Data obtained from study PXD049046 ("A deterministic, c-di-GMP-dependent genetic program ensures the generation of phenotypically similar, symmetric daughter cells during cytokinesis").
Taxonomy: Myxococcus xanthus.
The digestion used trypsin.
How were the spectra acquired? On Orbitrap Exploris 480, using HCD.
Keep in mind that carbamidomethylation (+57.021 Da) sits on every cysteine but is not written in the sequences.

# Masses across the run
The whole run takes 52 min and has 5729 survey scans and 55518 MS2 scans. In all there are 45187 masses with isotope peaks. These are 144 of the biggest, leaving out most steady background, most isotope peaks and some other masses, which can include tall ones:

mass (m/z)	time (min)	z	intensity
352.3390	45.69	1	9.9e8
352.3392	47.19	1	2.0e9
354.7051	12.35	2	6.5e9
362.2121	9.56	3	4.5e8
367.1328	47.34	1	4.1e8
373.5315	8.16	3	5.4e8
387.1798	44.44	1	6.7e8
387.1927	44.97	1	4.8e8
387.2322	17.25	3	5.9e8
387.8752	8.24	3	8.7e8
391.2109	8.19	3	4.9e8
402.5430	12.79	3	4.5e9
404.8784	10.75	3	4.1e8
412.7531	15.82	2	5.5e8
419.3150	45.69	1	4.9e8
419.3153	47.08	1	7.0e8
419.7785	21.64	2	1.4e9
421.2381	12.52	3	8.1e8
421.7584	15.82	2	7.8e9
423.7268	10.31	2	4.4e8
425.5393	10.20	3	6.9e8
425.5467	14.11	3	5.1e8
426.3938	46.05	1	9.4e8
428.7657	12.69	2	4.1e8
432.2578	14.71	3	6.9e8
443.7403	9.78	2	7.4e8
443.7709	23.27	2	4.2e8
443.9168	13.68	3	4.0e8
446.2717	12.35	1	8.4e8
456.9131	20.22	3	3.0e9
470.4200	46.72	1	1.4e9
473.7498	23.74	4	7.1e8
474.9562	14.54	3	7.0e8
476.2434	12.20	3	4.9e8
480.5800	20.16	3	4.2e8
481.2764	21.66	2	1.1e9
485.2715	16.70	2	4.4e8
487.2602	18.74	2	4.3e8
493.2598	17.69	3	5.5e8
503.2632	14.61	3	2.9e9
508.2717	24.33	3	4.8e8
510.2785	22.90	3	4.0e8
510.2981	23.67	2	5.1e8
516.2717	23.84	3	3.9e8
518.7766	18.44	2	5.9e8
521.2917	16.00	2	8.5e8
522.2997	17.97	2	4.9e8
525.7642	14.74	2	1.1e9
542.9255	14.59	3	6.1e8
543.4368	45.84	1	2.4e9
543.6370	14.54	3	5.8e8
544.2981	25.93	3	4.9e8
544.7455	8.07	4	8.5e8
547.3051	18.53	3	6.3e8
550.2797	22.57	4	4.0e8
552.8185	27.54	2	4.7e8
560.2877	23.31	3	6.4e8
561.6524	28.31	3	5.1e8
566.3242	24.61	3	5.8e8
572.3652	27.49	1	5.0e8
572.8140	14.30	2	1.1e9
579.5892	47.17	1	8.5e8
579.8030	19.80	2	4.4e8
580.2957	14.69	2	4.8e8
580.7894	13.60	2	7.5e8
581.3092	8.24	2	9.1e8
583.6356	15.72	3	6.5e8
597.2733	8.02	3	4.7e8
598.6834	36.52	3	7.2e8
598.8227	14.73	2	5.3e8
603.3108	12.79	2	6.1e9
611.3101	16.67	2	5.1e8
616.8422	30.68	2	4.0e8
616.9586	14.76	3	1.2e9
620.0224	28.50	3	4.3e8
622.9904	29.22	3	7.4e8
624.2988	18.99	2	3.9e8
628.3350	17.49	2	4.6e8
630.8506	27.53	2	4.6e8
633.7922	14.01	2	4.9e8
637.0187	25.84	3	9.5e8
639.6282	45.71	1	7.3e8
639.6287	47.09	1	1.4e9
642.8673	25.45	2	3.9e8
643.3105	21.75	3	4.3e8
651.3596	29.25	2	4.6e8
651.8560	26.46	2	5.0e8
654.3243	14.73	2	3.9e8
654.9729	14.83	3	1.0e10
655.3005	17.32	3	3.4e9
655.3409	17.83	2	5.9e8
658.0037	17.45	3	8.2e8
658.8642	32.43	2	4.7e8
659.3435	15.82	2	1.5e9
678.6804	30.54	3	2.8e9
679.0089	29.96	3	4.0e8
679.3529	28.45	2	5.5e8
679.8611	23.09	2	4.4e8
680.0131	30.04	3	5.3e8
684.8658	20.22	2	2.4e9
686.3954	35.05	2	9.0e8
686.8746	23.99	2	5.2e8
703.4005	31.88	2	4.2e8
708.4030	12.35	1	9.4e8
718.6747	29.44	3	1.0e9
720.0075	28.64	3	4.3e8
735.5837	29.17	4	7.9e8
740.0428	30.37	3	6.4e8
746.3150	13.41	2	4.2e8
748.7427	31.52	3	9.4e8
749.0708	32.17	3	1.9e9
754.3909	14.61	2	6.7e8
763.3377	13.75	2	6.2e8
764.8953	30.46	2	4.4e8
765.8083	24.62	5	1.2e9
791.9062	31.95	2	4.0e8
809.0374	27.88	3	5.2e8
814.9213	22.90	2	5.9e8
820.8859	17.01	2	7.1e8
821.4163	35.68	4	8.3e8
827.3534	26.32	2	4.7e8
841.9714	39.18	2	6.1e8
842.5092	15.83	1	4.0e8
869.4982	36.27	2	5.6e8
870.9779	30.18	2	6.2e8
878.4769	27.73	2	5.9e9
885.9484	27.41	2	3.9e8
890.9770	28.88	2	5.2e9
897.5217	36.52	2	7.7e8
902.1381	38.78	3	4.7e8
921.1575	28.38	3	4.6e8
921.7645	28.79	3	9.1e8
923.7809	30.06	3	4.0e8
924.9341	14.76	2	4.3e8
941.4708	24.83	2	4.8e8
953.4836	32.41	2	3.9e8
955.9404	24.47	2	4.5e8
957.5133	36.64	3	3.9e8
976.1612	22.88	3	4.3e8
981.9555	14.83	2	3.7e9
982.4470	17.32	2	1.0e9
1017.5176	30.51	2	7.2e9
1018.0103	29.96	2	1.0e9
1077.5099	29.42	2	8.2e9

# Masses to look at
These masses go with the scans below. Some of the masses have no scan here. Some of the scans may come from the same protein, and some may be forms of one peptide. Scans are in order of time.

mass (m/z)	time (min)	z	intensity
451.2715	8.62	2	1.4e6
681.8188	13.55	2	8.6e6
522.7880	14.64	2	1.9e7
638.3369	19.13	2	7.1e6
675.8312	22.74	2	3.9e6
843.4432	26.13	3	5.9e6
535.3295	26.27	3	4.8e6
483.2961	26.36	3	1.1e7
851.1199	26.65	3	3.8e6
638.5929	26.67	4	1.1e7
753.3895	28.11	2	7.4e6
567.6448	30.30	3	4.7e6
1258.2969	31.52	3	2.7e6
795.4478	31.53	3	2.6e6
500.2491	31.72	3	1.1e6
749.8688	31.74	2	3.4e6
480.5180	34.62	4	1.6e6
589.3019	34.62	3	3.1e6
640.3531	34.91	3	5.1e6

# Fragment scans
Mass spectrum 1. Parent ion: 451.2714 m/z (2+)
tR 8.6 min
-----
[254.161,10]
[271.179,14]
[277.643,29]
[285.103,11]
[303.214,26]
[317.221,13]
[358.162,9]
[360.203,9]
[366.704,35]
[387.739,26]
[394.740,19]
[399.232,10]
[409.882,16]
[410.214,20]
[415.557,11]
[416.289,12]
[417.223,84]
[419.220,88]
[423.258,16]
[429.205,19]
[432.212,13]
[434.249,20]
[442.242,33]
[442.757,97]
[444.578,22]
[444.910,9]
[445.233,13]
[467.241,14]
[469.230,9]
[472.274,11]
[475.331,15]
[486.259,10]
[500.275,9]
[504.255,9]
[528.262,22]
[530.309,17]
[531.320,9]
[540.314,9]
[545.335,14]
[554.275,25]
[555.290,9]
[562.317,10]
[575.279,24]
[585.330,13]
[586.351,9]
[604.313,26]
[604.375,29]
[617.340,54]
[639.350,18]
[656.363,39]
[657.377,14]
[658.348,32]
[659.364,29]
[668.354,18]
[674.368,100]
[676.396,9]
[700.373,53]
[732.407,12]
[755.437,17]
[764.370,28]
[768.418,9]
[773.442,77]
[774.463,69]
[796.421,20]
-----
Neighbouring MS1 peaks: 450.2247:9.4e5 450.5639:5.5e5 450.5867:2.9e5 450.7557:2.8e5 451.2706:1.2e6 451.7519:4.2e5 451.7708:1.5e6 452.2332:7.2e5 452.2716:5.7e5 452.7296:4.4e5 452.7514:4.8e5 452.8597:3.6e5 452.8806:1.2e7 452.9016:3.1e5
What each peak is:
| m/z | ion |
|---|---|
| 674.368 | y6+ |
| 442.757 | prec-NH3++ |
| 773.442 | y7+ |
| 656.363 | b6+ |
| 639.350 | b6-NH3+ |
| 755.437 | b7+ |
| 545.335 | y5+ |
| 317.221 | y3+ |
| 585.330 | b5+ |
| 416.289 | y4+ |
| 486.259 | b4+ |
| 358.162 | internal-VEE |
| 469.230 | b4-NH3+ |
Peptide matches:
  KVEEVAVK, 0.99
Protein: Alanine--tRNA ligase (alaS, Q1D084)
Probable co-eluting peptide: RPYPPGQHGQGR (3+), giving b2+ 254.161, y3+ 360.203, y4+ 417.223, b6+ 668.354, b7+ 796.421

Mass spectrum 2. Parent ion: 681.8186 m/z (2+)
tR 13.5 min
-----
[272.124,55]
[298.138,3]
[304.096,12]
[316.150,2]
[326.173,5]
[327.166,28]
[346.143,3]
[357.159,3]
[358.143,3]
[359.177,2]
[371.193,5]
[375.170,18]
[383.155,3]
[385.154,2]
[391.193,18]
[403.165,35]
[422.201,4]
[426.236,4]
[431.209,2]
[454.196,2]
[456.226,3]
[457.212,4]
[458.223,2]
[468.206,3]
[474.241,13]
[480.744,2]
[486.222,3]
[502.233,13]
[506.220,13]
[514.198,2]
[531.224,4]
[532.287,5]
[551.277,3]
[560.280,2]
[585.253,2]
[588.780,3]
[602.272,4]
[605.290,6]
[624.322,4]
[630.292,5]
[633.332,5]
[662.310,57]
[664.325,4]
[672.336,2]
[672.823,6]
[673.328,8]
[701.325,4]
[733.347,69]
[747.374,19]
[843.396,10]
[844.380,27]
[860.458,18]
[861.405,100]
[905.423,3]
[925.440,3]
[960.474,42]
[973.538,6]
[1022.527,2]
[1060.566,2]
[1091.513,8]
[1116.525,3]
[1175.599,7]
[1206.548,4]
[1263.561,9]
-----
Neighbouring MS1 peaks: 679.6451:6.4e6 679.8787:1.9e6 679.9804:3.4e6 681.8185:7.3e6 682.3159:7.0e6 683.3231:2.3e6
What each peak is:
| m/z | ion |
|---|---|
| 861.405 | y8+ |
| 733.347 | y7+ |
| 662.310 | y6+ |
| 272.124 | b3+ |
| 960.474 | y9+ |
| 403.165 | b4+ |
| 844.380 | y8-NH3+ |
| 375.170 | a4+ |
| 391.193 | y3+ |
| 506.220 | y4+ |
| 474.241 | a5+ |
| 502.233 | b5+ |
| 304.096 | internal-GDM |
| 843.396 | y8-H2O+ |
| 1263.561 | y12+ |
| 1091.513 | y10+ |
| 605.290 | y5+ |
| 630.292 | b6+ |
| 701.325 | b7+ |
| 1206.548 | y11+ |
| 422.201 | y8-H2O++ |
| 346.143 | internal-DMV |
| 359.177 | internal-MVQ |
| 385.154 | b4-H2O+ |
| 431.209 | y8++ |
| 480.744 | y9++ |
Peptide matches:
  VGDMVQAGVDSER, 0.99
Protein: Alanine--tRNA ligase (alaS, Q1D084)
Probable co-eluting peptide: STNSIINTGTAAGR (2+), giving y6+ 532.287, y7+ 633.332, y8+ 747.374, y9+ 860.458, y10+ 973.538

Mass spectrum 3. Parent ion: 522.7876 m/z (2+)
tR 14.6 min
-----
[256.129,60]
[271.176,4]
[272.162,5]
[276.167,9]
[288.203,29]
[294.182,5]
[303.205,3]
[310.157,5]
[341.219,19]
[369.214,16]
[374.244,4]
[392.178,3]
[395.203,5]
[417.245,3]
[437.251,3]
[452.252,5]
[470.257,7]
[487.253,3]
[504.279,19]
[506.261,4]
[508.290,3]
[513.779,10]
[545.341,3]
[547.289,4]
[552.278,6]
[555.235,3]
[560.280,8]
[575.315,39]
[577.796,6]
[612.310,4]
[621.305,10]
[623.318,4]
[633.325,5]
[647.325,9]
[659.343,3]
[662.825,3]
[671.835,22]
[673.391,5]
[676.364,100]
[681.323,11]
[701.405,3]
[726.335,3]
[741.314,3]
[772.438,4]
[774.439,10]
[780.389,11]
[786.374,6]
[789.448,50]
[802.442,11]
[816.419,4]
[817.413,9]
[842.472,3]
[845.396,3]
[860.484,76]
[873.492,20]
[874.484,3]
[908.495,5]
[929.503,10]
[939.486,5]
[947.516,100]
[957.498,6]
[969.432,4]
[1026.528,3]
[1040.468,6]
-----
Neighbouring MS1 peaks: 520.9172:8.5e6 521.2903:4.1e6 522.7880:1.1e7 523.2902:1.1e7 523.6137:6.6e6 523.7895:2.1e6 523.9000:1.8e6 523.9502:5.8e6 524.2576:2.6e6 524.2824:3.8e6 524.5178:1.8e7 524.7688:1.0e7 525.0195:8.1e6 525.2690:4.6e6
What each peak is:
| m/z | ion |
|---|---|
| 947.516 | y9+ |
| 676.364 | y6+ |
| 860.484 | y8+ |
| 256.129 | b3+ |
| 789.448 | y7+ |
| 575.315 | y5+ |
| 288.203 | y2+ |
| 341.219 | a4+ |
| 504.279 | y4+ |
| 369.214 | b4+ |
| 929.503 | y9-H2O+ |
| 513.779 | prec-H2O++ |
| 470.257 | b5+ |
| 452.252 | b5-H2O+ |
| 272.162 | internal-SAL |
| 271.176 | y2-NH3+ |
| 417.245 | y3+ |
| 842.472 | y8-H2O+ |
| 487.253 | y4-NH3+ |
Peptide matches:
  PSALTASEIR, 0.99
Protein: Alanine--tRNA ligase (alaS, Q1D084)
Probable co-eluting peptide: LITSGASHEAVEAVGK (3+), giving y3+ 303.205, y7+ 673.391, y9+ 939.486, y10+ 1026.528

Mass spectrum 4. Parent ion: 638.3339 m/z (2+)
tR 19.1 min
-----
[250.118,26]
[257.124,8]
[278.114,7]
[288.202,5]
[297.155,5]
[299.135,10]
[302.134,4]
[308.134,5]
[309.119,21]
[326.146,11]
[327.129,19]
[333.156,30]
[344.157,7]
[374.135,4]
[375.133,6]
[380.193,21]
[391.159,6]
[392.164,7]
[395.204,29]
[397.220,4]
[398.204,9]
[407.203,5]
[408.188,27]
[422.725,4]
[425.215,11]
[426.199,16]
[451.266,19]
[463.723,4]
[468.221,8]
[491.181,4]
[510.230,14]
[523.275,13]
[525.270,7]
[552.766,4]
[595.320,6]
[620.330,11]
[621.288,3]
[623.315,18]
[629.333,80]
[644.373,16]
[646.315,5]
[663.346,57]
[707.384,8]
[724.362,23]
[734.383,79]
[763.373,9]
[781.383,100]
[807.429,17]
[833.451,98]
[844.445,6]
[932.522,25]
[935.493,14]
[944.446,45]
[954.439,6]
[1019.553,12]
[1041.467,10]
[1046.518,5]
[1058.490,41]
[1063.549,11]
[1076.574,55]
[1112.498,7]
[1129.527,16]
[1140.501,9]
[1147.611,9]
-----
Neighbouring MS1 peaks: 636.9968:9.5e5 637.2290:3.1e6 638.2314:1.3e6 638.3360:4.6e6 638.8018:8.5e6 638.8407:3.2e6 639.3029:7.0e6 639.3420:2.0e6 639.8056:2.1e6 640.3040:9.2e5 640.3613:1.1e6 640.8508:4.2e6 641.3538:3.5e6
What each peak is:
| m/z | ion |
|---|---|
| 833.451 | y7+ |
| 629.333 | prec-H2O++ |
| 734.383 | y6+ |
| 663.346 | y5+ |
| 1076.574 | y10+ |
| 932.522 | y8+ |
| 327.129 | b4-NH3+ |
| 451.266 | y3+ |
| 426.199 | b5-NH3+ |
| 1019.553 | y9+ |
| 425.215 | b5-H2O+ |
| 326.146 | b4-H2O+ |
| 1147.611 | y11+ |
| 257.124 | b3+ |
| 344.157 | b4+ |
| 525.270 | b6-NH3+ |
| 595.320 | b7-H2O+ |
| 288.202 | y2+ |
| 646.315 | y5-NH3+ |
Peptide matches:
  QAGSVVAPDYLR, 0.90
Protein: Alanine--tRNA ligase (alaS, Q1D084)

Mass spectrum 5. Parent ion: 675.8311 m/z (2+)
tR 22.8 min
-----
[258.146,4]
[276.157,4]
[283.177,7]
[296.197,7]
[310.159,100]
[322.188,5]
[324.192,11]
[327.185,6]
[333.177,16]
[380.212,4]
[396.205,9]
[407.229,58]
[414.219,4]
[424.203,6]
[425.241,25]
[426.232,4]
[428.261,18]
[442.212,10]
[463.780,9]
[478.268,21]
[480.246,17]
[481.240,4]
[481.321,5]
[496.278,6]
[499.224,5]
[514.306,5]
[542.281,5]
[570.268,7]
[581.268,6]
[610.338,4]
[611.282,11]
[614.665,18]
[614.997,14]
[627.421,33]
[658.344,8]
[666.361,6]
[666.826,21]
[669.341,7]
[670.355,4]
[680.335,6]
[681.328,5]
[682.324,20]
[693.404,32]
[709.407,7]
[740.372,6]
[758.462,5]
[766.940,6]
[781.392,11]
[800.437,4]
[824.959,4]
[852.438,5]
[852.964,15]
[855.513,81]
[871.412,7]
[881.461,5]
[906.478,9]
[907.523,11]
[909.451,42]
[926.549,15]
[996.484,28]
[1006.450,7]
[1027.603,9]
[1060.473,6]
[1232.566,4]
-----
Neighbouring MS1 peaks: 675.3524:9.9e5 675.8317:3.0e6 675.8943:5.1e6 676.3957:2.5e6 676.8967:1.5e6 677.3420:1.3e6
What each peak is:
| m/z | ion |
|---|---|
| 909.451 | y9+ |
| 996.484 | y10+ |
| 666.826 | prec-H2O++ |
| 682.324 | y6+ |
| 480.246 | y4+ |
| 333.177 | y3+ |
| 781.392 | y7+ |
| 611.282 | y5+ |
| 442.212 | b2+ |
| 570.268 | b4+ |
| 669.341 | b5+ |
| 871.412 | b7+ |
| 424.203 | b2-H2O+ |
| 327.185 | a1+ |
| 740.372 | b6+ |
| 852.438 | y8+ |
| 414.219 | a2+ |
| 258.146 | y2-H2O+ |
| 276.157 | y2+ |
Peptide matches:
  K(bio)SGAVAMFGEK, 0.90
Protein: Alanine--tRNA ligase (alaS, Q1D084)

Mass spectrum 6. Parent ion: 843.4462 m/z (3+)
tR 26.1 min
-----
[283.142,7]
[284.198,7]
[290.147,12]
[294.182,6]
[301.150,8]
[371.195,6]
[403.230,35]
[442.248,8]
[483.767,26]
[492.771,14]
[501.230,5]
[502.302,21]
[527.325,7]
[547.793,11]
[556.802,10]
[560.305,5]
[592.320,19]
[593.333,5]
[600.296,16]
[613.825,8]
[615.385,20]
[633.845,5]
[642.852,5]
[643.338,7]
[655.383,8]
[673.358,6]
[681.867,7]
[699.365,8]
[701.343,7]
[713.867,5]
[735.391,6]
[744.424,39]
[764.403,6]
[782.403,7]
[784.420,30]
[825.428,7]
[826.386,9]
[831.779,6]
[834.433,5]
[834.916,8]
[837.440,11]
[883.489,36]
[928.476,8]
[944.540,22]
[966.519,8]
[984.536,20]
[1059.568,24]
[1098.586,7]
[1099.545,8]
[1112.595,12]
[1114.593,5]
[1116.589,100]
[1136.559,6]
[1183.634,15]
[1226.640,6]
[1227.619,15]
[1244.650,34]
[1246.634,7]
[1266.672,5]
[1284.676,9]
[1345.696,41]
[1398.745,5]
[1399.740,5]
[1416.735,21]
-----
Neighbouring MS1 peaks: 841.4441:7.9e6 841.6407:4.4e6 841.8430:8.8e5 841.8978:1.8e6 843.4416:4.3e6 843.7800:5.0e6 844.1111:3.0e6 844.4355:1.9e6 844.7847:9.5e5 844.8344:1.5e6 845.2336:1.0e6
What each peak is:
| m/z | ion |
|---|---|
| 1116.589 | y10+ |
| 1345.696 | y12+ |
| 744.424 | y6+ |
| 883.489 | b9+ |
| 403.230 | y3+ |
| 1244.650 | y11+ |
| 784.420 | b8+ |
| 483.767 | b10-H2O++ |
| 1059.568 | y9+ |
| 944.540 | y8+ |
| 1416.735 | y13+ |
| 502.302 | y4+ |
| 984.536 | b10+ |
| 615.385 | y5+ |
| 592.320 | b12++ |
| 1227.619 | y11-NH3+ |
| 1183.634 | b12+ |
| 492.771 | b10++ |
| 1112.595 | b11+ |
| 290.147 | y2+ |
| 837.440 | prec-H2O+++ |
| 547.793 | b11-H2O++ |
| 556.802 | b11++ |
| 1284.676 | b13+ |
| 301.150 | internal-KDG |
| 442.248 | b9++ |
| 966.519 | b10-H2O+ |
| 834.916 | b17-NH3++ |
| 613.825 | y11-H2O++ |
| 928.476 | y17-H2O++ |
| 655.383 | b7+ |
| 284.198 | b3+ |
| 1098.586 | y10-H2O+ |
| 527.325 | b5+ |
| 735.391 | b15++ |
| 673.358 | y12++ |
| 1226.640 | y11-H2O+ |
| 633.845 | b13-H2O++ |
| 1266.672 | b13-H2O+ |
Peptide matches:
  AIVKDGAEVTQATQGDTVELVLDR, 0.99
Protein: Alanine--tRNA ligase (alaS, Q1D084)

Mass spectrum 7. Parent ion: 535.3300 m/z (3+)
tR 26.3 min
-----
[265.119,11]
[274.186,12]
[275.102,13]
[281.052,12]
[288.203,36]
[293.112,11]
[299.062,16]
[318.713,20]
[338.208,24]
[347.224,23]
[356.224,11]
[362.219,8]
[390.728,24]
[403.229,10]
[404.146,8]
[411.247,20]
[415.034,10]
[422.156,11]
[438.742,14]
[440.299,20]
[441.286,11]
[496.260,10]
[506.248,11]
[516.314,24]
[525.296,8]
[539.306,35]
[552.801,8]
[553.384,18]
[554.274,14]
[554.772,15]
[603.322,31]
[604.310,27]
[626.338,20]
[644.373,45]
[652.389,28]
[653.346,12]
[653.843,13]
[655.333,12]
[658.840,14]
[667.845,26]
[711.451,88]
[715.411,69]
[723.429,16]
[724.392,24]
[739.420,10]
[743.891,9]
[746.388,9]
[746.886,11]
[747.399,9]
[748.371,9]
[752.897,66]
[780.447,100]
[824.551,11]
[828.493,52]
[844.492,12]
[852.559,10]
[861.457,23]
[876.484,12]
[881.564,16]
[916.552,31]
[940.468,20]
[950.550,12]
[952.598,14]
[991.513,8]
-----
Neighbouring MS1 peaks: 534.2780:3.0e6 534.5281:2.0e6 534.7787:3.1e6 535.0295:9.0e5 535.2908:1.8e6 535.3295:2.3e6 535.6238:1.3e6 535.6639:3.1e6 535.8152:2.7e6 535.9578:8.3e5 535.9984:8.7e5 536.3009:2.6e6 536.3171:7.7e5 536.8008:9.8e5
What each peak is:
| m/z | ion |
|---|---|
| 780.447 | y7+ |
| 711.451 | b7+ |
| 539.306 | y4+ |
| 652.389 | y5+ |
| 390.728 | y7++ |
| 347.224 | b7-H2O++ |
| 411.247 | y3+ |
| 318.713 | b6-H2O++ |
| 440.299 | b4+ |
| 553.384 | b5+ |
| 723.429 | y6+ |
| 881.564 | b9+ |
| 952.598 | b10+ |
| 274.186 | y2+ |
| 950.550 | y9+ |
| 441.286 | b9++ |
| 356.224 | b7++ |
| 362.219 | y6++ |
Peptide matches:
  RIVALTGIGALQHVR, 0.99
Protein: Alanine--tRNA ligase (alaS, Q1D084)

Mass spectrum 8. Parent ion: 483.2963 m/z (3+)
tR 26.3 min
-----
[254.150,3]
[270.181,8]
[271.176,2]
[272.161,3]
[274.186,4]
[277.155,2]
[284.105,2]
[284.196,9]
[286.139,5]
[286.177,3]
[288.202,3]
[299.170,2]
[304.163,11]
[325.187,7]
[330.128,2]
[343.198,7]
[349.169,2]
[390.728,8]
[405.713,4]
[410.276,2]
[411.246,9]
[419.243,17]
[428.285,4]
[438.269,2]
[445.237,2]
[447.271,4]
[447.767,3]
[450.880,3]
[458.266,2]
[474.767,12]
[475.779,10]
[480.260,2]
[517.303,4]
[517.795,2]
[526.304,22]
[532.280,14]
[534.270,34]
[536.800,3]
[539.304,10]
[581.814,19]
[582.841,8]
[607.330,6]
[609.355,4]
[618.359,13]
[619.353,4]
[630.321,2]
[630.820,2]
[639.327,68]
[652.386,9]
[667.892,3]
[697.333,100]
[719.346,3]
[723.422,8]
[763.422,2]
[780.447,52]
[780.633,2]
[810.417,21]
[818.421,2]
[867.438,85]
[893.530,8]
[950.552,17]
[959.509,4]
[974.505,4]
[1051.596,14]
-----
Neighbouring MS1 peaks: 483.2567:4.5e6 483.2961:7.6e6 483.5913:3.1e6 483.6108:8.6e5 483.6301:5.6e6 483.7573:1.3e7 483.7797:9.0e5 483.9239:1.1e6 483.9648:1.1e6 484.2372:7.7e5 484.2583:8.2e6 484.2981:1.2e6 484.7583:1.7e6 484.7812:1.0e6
Against scan 7, the neutral mass is about 156.10 Da lighter. The peaks in common include that scan's y2+, y3+, y4+, y5+, y6+, y7+, y7++ and y9+. Shifted by that mass: that scan's b4+ to 284.196 (b3+ here).
What each peak is:
| m/z | ion |
|---|---|
| 780.447 | y7+ |
| 526.304 | y10++ |
| 950.552 | y9+ |
| 1051.596 | y10+ |
| 618.359 | y12++ |
| 475.779 | y9++ |
| 539.304 | y4+ |
| 652.386 | y5+ |
| 411.246 | y3+ |
| 284.196 | b3+ |
| 893.530 | y8+ |
| 723.422 | y6+ |
| 582.841 | y11++ |
| 390.728 | y7++ |
| 343.198 | internal-ALTG |
| 447.271 | y8++ |
| 274.186 | y2+ |
| 517.303 | y10-H2O++ |
| 609.355 | y12-H2O++ |
| 254.150 | internal-LTG-H2O |
| 667.892 | y13++ |
| 272.161 | internal-LTG |
| 286.177 | internal-ALT |
| 299.170 | internal-GIGA |
| 763.422 | y7-NH3+ |
| 517.795 | y10-NH3++ |
Peptide matches:
  IVALTGIGALQHVR, 0.99
Protein: Alanine--tRNA ligase (alaS, Q1D084)
Probable co-eluting peptide: VGIYDMLR (2+), giving b3+ 270.181, y2+ 288.202, y3+ 419.243, y4+ 534.270, y5+ 697.333, y6+ 810.417, y7+ 867.438

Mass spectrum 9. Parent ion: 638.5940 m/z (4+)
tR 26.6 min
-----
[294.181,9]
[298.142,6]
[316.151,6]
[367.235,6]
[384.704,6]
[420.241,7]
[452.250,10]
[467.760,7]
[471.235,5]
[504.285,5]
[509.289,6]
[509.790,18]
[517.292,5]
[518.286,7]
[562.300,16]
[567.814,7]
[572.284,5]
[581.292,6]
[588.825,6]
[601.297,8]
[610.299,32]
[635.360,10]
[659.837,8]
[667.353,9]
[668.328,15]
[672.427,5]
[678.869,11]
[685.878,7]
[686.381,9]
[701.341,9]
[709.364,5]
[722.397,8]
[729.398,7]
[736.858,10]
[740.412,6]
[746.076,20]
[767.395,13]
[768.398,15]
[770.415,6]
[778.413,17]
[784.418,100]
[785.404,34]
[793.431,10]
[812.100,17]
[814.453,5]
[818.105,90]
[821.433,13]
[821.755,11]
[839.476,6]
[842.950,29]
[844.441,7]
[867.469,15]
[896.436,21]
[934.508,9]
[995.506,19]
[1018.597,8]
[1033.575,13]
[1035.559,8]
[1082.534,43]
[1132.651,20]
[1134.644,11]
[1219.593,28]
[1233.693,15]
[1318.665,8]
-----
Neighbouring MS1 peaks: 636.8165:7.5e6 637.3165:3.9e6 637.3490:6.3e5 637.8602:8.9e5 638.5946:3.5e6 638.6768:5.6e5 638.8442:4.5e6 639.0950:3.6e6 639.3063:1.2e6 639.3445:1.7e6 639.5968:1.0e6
What each peak is:
| m/z | ion |
|---|---|
| 784.418 | y22+++ |
| 818.105 | y23+++ |
| 1082.534 | y10+ |
| 610.299 | y11++ |
| 842.950 | y16++ |
| 1219.593 | y11+ |
| 896.436 | y8+ |
| 746.076 | y21+++ |
| 995.506 | y9+ |
| 562.300 | y16+++ |
| 867.469 | b8+ |
| 1233.693 | b12+ |
| 668.328 | y6+ |
| 768.398 | b7+ |
| 767.395 | y7+ |
| 452.250 | y4+ |
| 294.181 | y2+ |
| 722.397 | y20+++ |
| 659.837 | y12++ |
| 601.297 | y11-H2O++ |
| 1318.665 | y12+ |
| 567.814 | b11++ |
| 770.415 | b15-NH3++ |
| 316.151 | b3+ |
| 384.704 | b7++ |
| 298.142 | b3-H2O+ |
| 839.476 | a8+ |
| 581.292 | y5+ |
| 367.235 | internal-VPGL |
| 709.364 | y13++ |
| 471.235 | internal-DAQR |
Peptide matches:
  VTDAQRPVPGLVVHSVEVSEGTFK, 0.99
Protein: Alanine--tRNA ligase (alaS, Q1D084)

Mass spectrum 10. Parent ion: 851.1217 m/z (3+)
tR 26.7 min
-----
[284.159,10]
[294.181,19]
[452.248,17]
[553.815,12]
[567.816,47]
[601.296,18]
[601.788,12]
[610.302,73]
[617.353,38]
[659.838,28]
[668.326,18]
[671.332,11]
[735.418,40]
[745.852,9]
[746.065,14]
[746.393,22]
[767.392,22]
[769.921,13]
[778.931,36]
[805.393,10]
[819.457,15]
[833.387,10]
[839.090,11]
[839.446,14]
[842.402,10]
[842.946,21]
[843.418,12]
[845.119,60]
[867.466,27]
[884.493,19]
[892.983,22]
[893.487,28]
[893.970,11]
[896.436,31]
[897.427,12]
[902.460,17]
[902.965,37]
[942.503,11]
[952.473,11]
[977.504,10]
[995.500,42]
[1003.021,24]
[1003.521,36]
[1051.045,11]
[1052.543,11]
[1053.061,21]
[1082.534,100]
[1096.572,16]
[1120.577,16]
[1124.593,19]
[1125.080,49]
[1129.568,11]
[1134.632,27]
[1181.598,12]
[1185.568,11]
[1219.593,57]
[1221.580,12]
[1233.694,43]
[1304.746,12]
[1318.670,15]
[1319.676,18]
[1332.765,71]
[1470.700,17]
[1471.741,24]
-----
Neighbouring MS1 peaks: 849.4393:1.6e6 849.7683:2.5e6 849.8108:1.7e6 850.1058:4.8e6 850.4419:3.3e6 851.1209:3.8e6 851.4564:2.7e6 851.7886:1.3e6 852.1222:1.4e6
The same neutral mass as scan 9, at another charge and at about the same time. Recurring here: scan 9's y8+, y9+, y10+, y11+, y11++, y12+, y12++ and y16++.
What each peak is:
| m/z | ion |
|---|---|
| 1082.534 | y10+ |
| 610.302 | y11++ |
| 1332.765 | b13+ |
| 845.119 | prec-H2O+++ |
| 1219.593 | y11+ |
| 567.816 | b11++ |
| 1233.694 | b12+ |
| 995.500 | y9+ |
| 735.418 | b14++ |
| 617.353 | b12++ |
| 778.931 | b15++ |
| 1003.521 | b10-H2O+ |
| 896.436 | y8+ |
| 893.487 | b17++ isotope |
| 659.838 | y12++ |
| 867.466 | b8+ |
| 1134.632 | b11+ |
| 767.392 | y7+ |
| 892.983 | b17++ |
| 842.946 | y16++ |
| 294.181 | y2+ |
| 668.326 | y6+ |
| 1319.676 | y12+ isotope |
| 601.296 | y11-H2O++ |
| 452.248 | y4+ |
| 1120.577 | b22-H2O++ |
| 1318.670 | y12+ |
| 819.457 | b16-H2O++ |
| 769.921 | b15-H2O++ |
| 601.788 | y11-NH3++ |
| 977.504 | y9-H2O+ |
Peptide matches:
  VTDAQRPVPGLVVHSVEVSEGTFK, 0.90
Protein: Alanine--tRNA ligase (alaS, Q1D084)

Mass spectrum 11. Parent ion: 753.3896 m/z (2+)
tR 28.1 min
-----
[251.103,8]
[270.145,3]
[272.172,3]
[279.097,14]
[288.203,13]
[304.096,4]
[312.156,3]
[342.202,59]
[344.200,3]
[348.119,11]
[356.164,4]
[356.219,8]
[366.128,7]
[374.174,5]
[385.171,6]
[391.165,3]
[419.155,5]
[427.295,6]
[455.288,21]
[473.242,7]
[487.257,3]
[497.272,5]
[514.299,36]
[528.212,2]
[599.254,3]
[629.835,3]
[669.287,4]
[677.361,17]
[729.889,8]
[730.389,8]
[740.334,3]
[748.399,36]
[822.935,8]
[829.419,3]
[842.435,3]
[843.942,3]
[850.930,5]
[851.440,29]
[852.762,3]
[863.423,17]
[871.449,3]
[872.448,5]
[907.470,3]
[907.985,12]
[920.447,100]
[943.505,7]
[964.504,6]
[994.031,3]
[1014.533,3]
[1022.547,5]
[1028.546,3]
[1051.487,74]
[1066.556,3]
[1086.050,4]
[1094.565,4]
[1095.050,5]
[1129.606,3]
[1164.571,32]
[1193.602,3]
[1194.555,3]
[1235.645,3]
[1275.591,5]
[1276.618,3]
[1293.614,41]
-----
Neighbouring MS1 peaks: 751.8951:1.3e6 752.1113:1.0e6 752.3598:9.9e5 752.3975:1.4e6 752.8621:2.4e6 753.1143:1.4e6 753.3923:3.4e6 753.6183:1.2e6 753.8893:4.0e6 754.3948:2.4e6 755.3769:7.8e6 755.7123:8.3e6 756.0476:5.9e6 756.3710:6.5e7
What each peak is:
| m/z | ion |
|---|---|
| 920.447 | y8+ |
| 1051.487 | y9+ |
| 342.202 | b3+ |
| 1293.614 | y11+ |
| 748.399 | y6+ |
| 514.299 | y4+ |
| 1164.571 | y10+ |
| 455.288 | b4+ |
| 677.361 | y5+ |
| 863.423 | y7+ |
| 288.203 | y2+ |
| 356.219 | internal-IEL |
| 730.389 | y6-H2O+ |
| 374.174 | internal-ELM |
| 497.272 | y4-NH3+ |
| 304.096 | internal-MGD |
| 356.164 | internal-ELM-H2O |
| 829.419 | b8+ |
| 487.257 | internal-IELM |
Peptide matches:
  VIELMGDAYPELR, 0.99
Protein: Alanine--tRNA ligase (alaS, Q1D084)

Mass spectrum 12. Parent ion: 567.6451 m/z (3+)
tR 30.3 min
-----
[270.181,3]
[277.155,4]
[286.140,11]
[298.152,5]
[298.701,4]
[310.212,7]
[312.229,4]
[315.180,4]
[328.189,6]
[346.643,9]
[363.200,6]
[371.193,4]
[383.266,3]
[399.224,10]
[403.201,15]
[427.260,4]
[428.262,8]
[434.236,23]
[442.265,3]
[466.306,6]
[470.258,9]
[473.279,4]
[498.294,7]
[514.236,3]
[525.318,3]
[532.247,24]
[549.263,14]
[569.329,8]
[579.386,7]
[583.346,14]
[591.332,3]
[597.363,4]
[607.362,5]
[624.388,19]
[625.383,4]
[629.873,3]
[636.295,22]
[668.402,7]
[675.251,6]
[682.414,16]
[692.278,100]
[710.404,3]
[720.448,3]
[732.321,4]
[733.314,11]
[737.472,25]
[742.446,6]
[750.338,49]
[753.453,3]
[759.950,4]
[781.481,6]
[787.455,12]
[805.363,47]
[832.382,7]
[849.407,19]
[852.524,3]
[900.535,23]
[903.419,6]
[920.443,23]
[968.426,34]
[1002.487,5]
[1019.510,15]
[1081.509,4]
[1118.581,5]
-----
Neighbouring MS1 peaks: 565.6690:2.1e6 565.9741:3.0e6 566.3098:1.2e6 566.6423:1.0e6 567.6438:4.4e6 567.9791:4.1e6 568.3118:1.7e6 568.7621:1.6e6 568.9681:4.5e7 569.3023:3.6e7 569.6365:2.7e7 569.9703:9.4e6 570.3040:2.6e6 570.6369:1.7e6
What each peak is:
| m/z | ion |
|---|---|
| 750.338 | y7+ |
| 434.236 | y4+ |
| 920.443 | y9+ |
| 636.295 | y6+ |
| 849.407 | y8+ |
| 682.414 | b7+ |
| 1019.510 | y10+ |
| 583.346 | b6+ |
| 549.263 | y5+ |
| 733.314 | y7-NH3+ |
| 286.140 | internal-ADV |
| 399.224 | internal-LADV |
| 470.258 | b5+ |
| 832.382 | y8-NH3+ |
| 363.200 | y3+ |
| 328.189 | internal-DVL |
| 903.419 | y9-NH3+ |
| 781.481 | b8+ |
| 1002.487 | y10-NH3+ |
| 1118.581 | y11+ |
| 732.321 | y7-H2O+ |
| 312.229 | internal-VLV |
| 371.193 | b4+ |
| 270.181 | internal-VVA |
| 852.524 | b9+ |
| 383.266 | internal-LVVA |
| 442.265 | a5+ |
Peptide matches:
  ALADVLVVAVNSDASTR, 0.99
Protein: ADP-heptose synthase (BHS09_23320, A0AAE6G2E2)

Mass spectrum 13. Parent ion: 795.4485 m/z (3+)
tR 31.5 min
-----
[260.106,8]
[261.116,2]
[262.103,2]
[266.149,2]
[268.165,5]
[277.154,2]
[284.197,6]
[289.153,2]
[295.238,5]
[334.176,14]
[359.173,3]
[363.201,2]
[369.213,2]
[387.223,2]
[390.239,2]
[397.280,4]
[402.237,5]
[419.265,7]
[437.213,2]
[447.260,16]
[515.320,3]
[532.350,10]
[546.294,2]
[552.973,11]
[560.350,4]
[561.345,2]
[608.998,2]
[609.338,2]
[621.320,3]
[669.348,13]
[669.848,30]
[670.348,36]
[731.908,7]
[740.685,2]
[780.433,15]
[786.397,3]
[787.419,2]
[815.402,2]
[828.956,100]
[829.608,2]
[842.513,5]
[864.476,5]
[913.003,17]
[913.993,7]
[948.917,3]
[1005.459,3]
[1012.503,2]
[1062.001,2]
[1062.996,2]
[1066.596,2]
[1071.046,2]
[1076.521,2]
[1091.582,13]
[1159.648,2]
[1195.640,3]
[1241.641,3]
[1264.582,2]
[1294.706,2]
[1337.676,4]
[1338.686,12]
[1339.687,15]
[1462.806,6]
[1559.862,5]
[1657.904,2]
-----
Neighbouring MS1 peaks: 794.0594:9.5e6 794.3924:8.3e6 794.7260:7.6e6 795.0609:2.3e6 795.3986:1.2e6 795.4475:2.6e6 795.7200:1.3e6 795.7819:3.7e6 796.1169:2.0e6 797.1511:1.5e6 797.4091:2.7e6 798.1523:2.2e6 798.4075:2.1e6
What each peak is:
| m/z | ion |
|---|---|
| 828.956 | y16++ |
| 913.003 | y18++ |
| 447.260 | b4+ |
| 780.433 | y15++ |
| 334.176 | internal-LYG |
| 532.350 | a5+ |
| 731.908 | y14++ |
| 419.265 | a4+ |
| 1462.806 | y14+ |
| 1559.862 | y15+ |
| 268.165 | internal-GLP |
| 864.476 | y17++ |
| 842.513 | y8+ |
| 560.350 | b5+ |
| 1195.640 | y11+ |
| 266.149 | internal-PAP |
| 1066.596 | y10+ |
| 363.201 | internal-PAPP |
| 1294.706 | y12+ |
| 390.239 | b3+ |
| 277.154 | internal-LY |
Peptide matches:
  LLYGLPAPPPAVESHPLTVGSLR, 0.99
Protein: Encapsulin nanocompartment cargo protein EncB (encB, Q1D6H3)

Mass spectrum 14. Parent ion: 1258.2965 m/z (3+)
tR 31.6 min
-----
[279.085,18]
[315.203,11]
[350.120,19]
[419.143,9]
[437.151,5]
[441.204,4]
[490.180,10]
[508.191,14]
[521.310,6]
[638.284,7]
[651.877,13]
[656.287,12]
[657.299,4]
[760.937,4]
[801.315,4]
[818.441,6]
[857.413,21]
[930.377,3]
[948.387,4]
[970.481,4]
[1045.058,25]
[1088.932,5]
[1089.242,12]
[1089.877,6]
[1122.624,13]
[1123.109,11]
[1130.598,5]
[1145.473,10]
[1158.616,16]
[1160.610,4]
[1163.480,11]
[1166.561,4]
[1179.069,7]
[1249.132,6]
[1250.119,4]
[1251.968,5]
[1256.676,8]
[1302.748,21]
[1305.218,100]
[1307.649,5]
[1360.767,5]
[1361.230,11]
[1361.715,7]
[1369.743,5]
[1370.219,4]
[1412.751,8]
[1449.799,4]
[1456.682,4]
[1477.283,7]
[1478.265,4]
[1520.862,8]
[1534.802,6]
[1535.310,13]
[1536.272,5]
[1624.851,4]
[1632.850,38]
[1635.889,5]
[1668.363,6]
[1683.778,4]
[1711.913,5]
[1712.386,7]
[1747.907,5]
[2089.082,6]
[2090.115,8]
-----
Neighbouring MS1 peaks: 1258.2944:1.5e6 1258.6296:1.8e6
What each peak is: -
Peptide matches: not identified

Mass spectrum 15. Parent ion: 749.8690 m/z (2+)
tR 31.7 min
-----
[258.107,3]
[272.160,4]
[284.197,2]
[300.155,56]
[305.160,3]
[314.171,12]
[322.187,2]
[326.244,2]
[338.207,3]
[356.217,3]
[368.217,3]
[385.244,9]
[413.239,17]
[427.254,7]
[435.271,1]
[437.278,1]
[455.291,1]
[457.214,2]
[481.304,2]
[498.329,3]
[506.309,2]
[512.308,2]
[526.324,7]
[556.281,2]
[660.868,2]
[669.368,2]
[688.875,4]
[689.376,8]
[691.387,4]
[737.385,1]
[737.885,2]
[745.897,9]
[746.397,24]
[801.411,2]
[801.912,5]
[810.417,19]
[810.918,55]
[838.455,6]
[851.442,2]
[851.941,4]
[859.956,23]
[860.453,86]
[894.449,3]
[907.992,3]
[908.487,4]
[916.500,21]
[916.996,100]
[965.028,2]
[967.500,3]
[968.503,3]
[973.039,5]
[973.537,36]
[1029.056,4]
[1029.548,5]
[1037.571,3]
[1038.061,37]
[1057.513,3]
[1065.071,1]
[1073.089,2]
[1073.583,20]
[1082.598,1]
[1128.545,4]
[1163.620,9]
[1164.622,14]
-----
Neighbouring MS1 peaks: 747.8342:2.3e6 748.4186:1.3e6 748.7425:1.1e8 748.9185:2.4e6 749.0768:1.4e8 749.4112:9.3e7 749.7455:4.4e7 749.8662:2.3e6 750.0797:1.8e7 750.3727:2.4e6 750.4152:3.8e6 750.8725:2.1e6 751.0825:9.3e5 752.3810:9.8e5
What each peak is:
| m/z | ion |
|---|---|
| 1128.545 | y9+ |
| 1057.513 | y8+ |
| 894.449 | y7+ |
| 258.107 | b3+ |
Peptide matches:
  ADAIAYGWEFVTR, 0.90
Protein: Alanine--tRNA ligase (alaS, Q1D084)
Probable co-eluting peptide: VAEILVENGRPVEFGQALFR (3+), giving b3+ 300.155, y2+ 322.187, b4+ 413.239, y3+ 435.271, y4+ 506.309, b5+ 526.324, y6+ 691.387, y7+ 838.455, y8+ 967.500, y10+ 1163.620

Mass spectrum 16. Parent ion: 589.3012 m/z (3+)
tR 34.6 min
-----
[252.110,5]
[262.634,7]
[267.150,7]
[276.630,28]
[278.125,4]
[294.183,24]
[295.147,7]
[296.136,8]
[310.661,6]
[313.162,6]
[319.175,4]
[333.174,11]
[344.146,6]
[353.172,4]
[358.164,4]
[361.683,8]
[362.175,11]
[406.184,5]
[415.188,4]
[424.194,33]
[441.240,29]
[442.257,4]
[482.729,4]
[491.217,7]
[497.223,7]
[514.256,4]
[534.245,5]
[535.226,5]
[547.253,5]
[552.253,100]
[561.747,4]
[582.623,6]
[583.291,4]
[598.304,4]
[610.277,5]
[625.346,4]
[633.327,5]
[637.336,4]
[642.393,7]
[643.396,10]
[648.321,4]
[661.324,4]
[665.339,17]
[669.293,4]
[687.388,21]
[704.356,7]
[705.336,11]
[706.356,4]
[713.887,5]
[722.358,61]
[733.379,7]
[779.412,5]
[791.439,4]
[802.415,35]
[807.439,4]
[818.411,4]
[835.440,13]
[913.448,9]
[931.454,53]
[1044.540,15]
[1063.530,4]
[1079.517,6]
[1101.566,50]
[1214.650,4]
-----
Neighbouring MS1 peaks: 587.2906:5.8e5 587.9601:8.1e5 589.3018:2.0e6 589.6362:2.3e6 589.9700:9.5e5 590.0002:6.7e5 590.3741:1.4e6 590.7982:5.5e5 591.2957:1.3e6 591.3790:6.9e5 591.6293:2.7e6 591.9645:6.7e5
What each peak is:
| m/z | ion |
|---|---|
| 552.253 | b5+ |
| 722.358 | b7+ |
| 931.454 | y7+ |
| 1101.566 | y9+ |
| 802.415 | y6+ |
| 424.194 | b4+ |
| 276.630 | b5++ |
| 294.183 | y2+ |
| 687.388 | y5+ |
| 665.339 | b6+ |
| 1044.540 | y8+ |
| 835.440 | b8+ |
| 333.174 | b6++ |
| 705.336 | b7-NH3+ |
| 362.175 | internal-DVF |
| 913.448 | y7-H2O+ |
| 361.683 | b7++ |
| 296.136 | b3+ |
| 704.356 | b7-H2O+ |
| 491.217 | internal-EDVF |
| 344.146 | internal-EDV |
| 1079.517 | b10+ |
| 535.226 | b5-NH3+ |
| 406.184 | b4-H2O+ |
| 534.245 | b5-H2O+ |
| 514.256 | y8-NH3++ |
| 353.172 | b7-NH3++ |
| 358.164 | internal-LED |
| 818.411 | b8-NH3+ |
| 1214.650 | y10+ |
| 278.125 | b3-H2O+ |
Peptide matches:
  HGTQQLGLEDVFFFK, 0.99
Protein: Alanine--tRNA ligase (alaS, Q1D084)

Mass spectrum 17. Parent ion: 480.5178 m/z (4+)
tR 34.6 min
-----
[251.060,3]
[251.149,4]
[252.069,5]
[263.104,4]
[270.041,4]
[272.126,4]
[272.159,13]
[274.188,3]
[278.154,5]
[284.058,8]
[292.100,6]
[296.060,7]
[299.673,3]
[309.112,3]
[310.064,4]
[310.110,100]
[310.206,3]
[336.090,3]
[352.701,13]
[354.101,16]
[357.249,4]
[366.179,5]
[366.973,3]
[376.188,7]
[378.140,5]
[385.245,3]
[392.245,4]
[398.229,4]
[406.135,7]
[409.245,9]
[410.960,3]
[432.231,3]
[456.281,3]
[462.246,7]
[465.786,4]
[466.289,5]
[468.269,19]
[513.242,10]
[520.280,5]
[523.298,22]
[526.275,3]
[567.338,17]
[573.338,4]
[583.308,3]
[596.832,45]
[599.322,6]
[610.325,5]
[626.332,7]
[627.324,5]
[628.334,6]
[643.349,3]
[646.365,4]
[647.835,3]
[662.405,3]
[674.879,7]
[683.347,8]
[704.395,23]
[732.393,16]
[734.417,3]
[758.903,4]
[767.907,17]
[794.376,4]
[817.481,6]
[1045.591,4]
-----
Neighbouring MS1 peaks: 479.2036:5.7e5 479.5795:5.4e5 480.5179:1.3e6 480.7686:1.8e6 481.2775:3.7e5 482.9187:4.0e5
What each peak is:
| m/z | ion |
|---|---|
| 596.832 | y10++ |
| 704.395 | y6+ |
| 523.298 | y9++ |
| 468.269 | y4+ |
| 767.907 | y14++ |
| 567.338 | y5+ |
| 732.393 | y13++ |
| 272.159 | b3+ |
| 352.701 | y6++ |
| 409.245 | y7++ |
| 674.879 | y12++ |
| 376.188 | internal-FDL |
| 817.481 | y7+ |
| 628.334 | b7+ |
| 466.289 | y8++ isotope |
| 610.325 | b7-H2O+ |
| 646.365 | y11++ |
| 758.903 | y14-H2O++ |
| 465.786 | y8++ |
| 251.149 | internal-LH |
| 398.229 | y10+++ |
| 272.126 | internal-N(deam)GV |
| 357.249 | a4+ |
| 1045.591 | y9+ |
| 263.104 | internal-FD |
| 274.188 | y2+ |
| 385.245 | b4+ |
| 456.281 | b5+ |
Peptide matches:
  TVALAN(deam)GVFDLLHVGHVR, 0.99
Protein: ADP-heptose synthase (BHS09_23320, A0AAE6G2E2)

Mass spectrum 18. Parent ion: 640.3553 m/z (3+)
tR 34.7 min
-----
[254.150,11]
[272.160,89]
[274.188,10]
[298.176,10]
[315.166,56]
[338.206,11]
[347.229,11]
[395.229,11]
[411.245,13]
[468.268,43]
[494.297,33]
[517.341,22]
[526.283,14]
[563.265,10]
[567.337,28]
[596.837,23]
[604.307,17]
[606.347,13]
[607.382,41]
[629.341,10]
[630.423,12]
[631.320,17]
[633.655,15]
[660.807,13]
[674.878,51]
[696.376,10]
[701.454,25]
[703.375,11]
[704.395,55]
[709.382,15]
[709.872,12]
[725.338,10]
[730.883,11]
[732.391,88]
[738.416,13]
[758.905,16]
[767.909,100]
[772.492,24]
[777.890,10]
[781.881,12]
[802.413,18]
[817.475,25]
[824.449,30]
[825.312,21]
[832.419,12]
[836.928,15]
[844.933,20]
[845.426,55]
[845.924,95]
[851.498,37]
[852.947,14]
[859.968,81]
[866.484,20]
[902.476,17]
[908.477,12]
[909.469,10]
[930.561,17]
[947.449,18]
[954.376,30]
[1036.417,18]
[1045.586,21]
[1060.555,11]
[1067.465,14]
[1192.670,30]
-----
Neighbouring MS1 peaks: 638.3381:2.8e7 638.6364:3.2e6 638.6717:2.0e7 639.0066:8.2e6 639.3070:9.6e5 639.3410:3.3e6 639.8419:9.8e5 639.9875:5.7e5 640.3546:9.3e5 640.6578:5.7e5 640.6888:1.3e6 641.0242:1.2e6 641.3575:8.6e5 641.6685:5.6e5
The same neutral mass as scan 17, at another charge and at about the same time. Shared peaks include that scan's y5+, y6+, y7+, y9+, y10++, y12++, y13++ and y14++.
What each peak is:
| m/z | ion |
|---|---|
| 767.909 | y14++ |
| 272.160 | b3+ |
| 732.391 | y13++ |
| 859.968 | y16++ |
| 704.395 | y6+ |
| 674.878 | y12++ |
| 468.268 | y4+ |
| 1192.670 | y10+ |
| 824.449 | y15++ |
| 567.337 | y5+ |
| 817.475 | y7+ |
| 596.837 | y10++ |
| 1045.586 | y9+ |
| 930.561 | y8+ |
| 758.905 | y14-H2O++ |
| 709.382 | b8-H2O+ |
| 411.245 | y3+ |
| 254.150 | b3-H2O+ |
| 274.188 | y2+ |
Peptide matches:
  TVALAN(deam)GVFDLLHVGHVR, 0.99
Protein: ADP-heptose synthase (BHS09_23320, A0AAE6G2E2)

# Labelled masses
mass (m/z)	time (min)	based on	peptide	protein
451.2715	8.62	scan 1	KVEEVAVK	alaS
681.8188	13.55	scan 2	VGDMVQAGVDSER	alaS
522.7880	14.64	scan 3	PSALTASEIR	alaS
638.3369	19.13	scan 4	QAGSVVAPDYLR	alaS
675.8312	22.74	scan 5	K(bio)SGAVAMFGEK	alaS
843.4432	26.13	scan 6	AIVKDGAEVTQATQGDTVELVLDR	alaS
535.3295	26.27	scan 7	RIVALTGIGALQHVR	alaS
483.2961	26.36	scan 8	IVALTGIGALQHVR	alaS
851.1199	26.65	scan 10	VTDAQRPVPGLVVHSVEVSEGTFK	alaS
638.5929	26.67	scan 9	VTDAQRPVPGLVVHSVEVSEGTFK	alaS
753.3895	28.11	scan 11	VIELMGDAYPELR	alaS
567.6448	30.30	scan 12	ALADVLVVAVNSDASTR	ADP-heptose synthase (A0AAE6G2E2)
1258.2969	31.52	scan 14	unlabelled	-
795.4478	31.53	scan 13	LLYGLPAPPPAVESHPLTVGSLR	encB
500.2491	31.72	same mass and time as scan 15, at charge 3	ADAIAYGWEFVTR	alaS
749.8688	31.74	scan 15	ADAIAYGWEFVTR	alaS
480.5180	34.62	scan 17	TVALAN(deam)GVFDLLHVGHVR	ADP-heptose synthase (A0AAE6G2E2)
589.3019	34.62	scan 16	HGTQQLGLEDVFFFK	alaS
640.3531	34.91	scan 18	TVALAN(deam)GVFDLLHVGHVR	ADP-heptose synthase (A0AAE6G2E2)

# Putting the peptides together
- Scans 1, 2, 3, 4, 5, 6, 7, 8, 9, 10, 11, 15 and 16: 12 peptides of Alanine--tRNA ligase (alaS, Q1D084). These scans cover residues 2-11, 107-119, 327-341, 346-358, 489-512, 540-576, 604-615, 658-668, 714-728 and 765-772 of its 898 residues.
- Scans 12, 17 and 18: 2 peptides of ADP-heptose synthase (BHS09_23320, A0AAE6G2E2). These scans cover residues 26-43 and 50-66 of its 162 residues.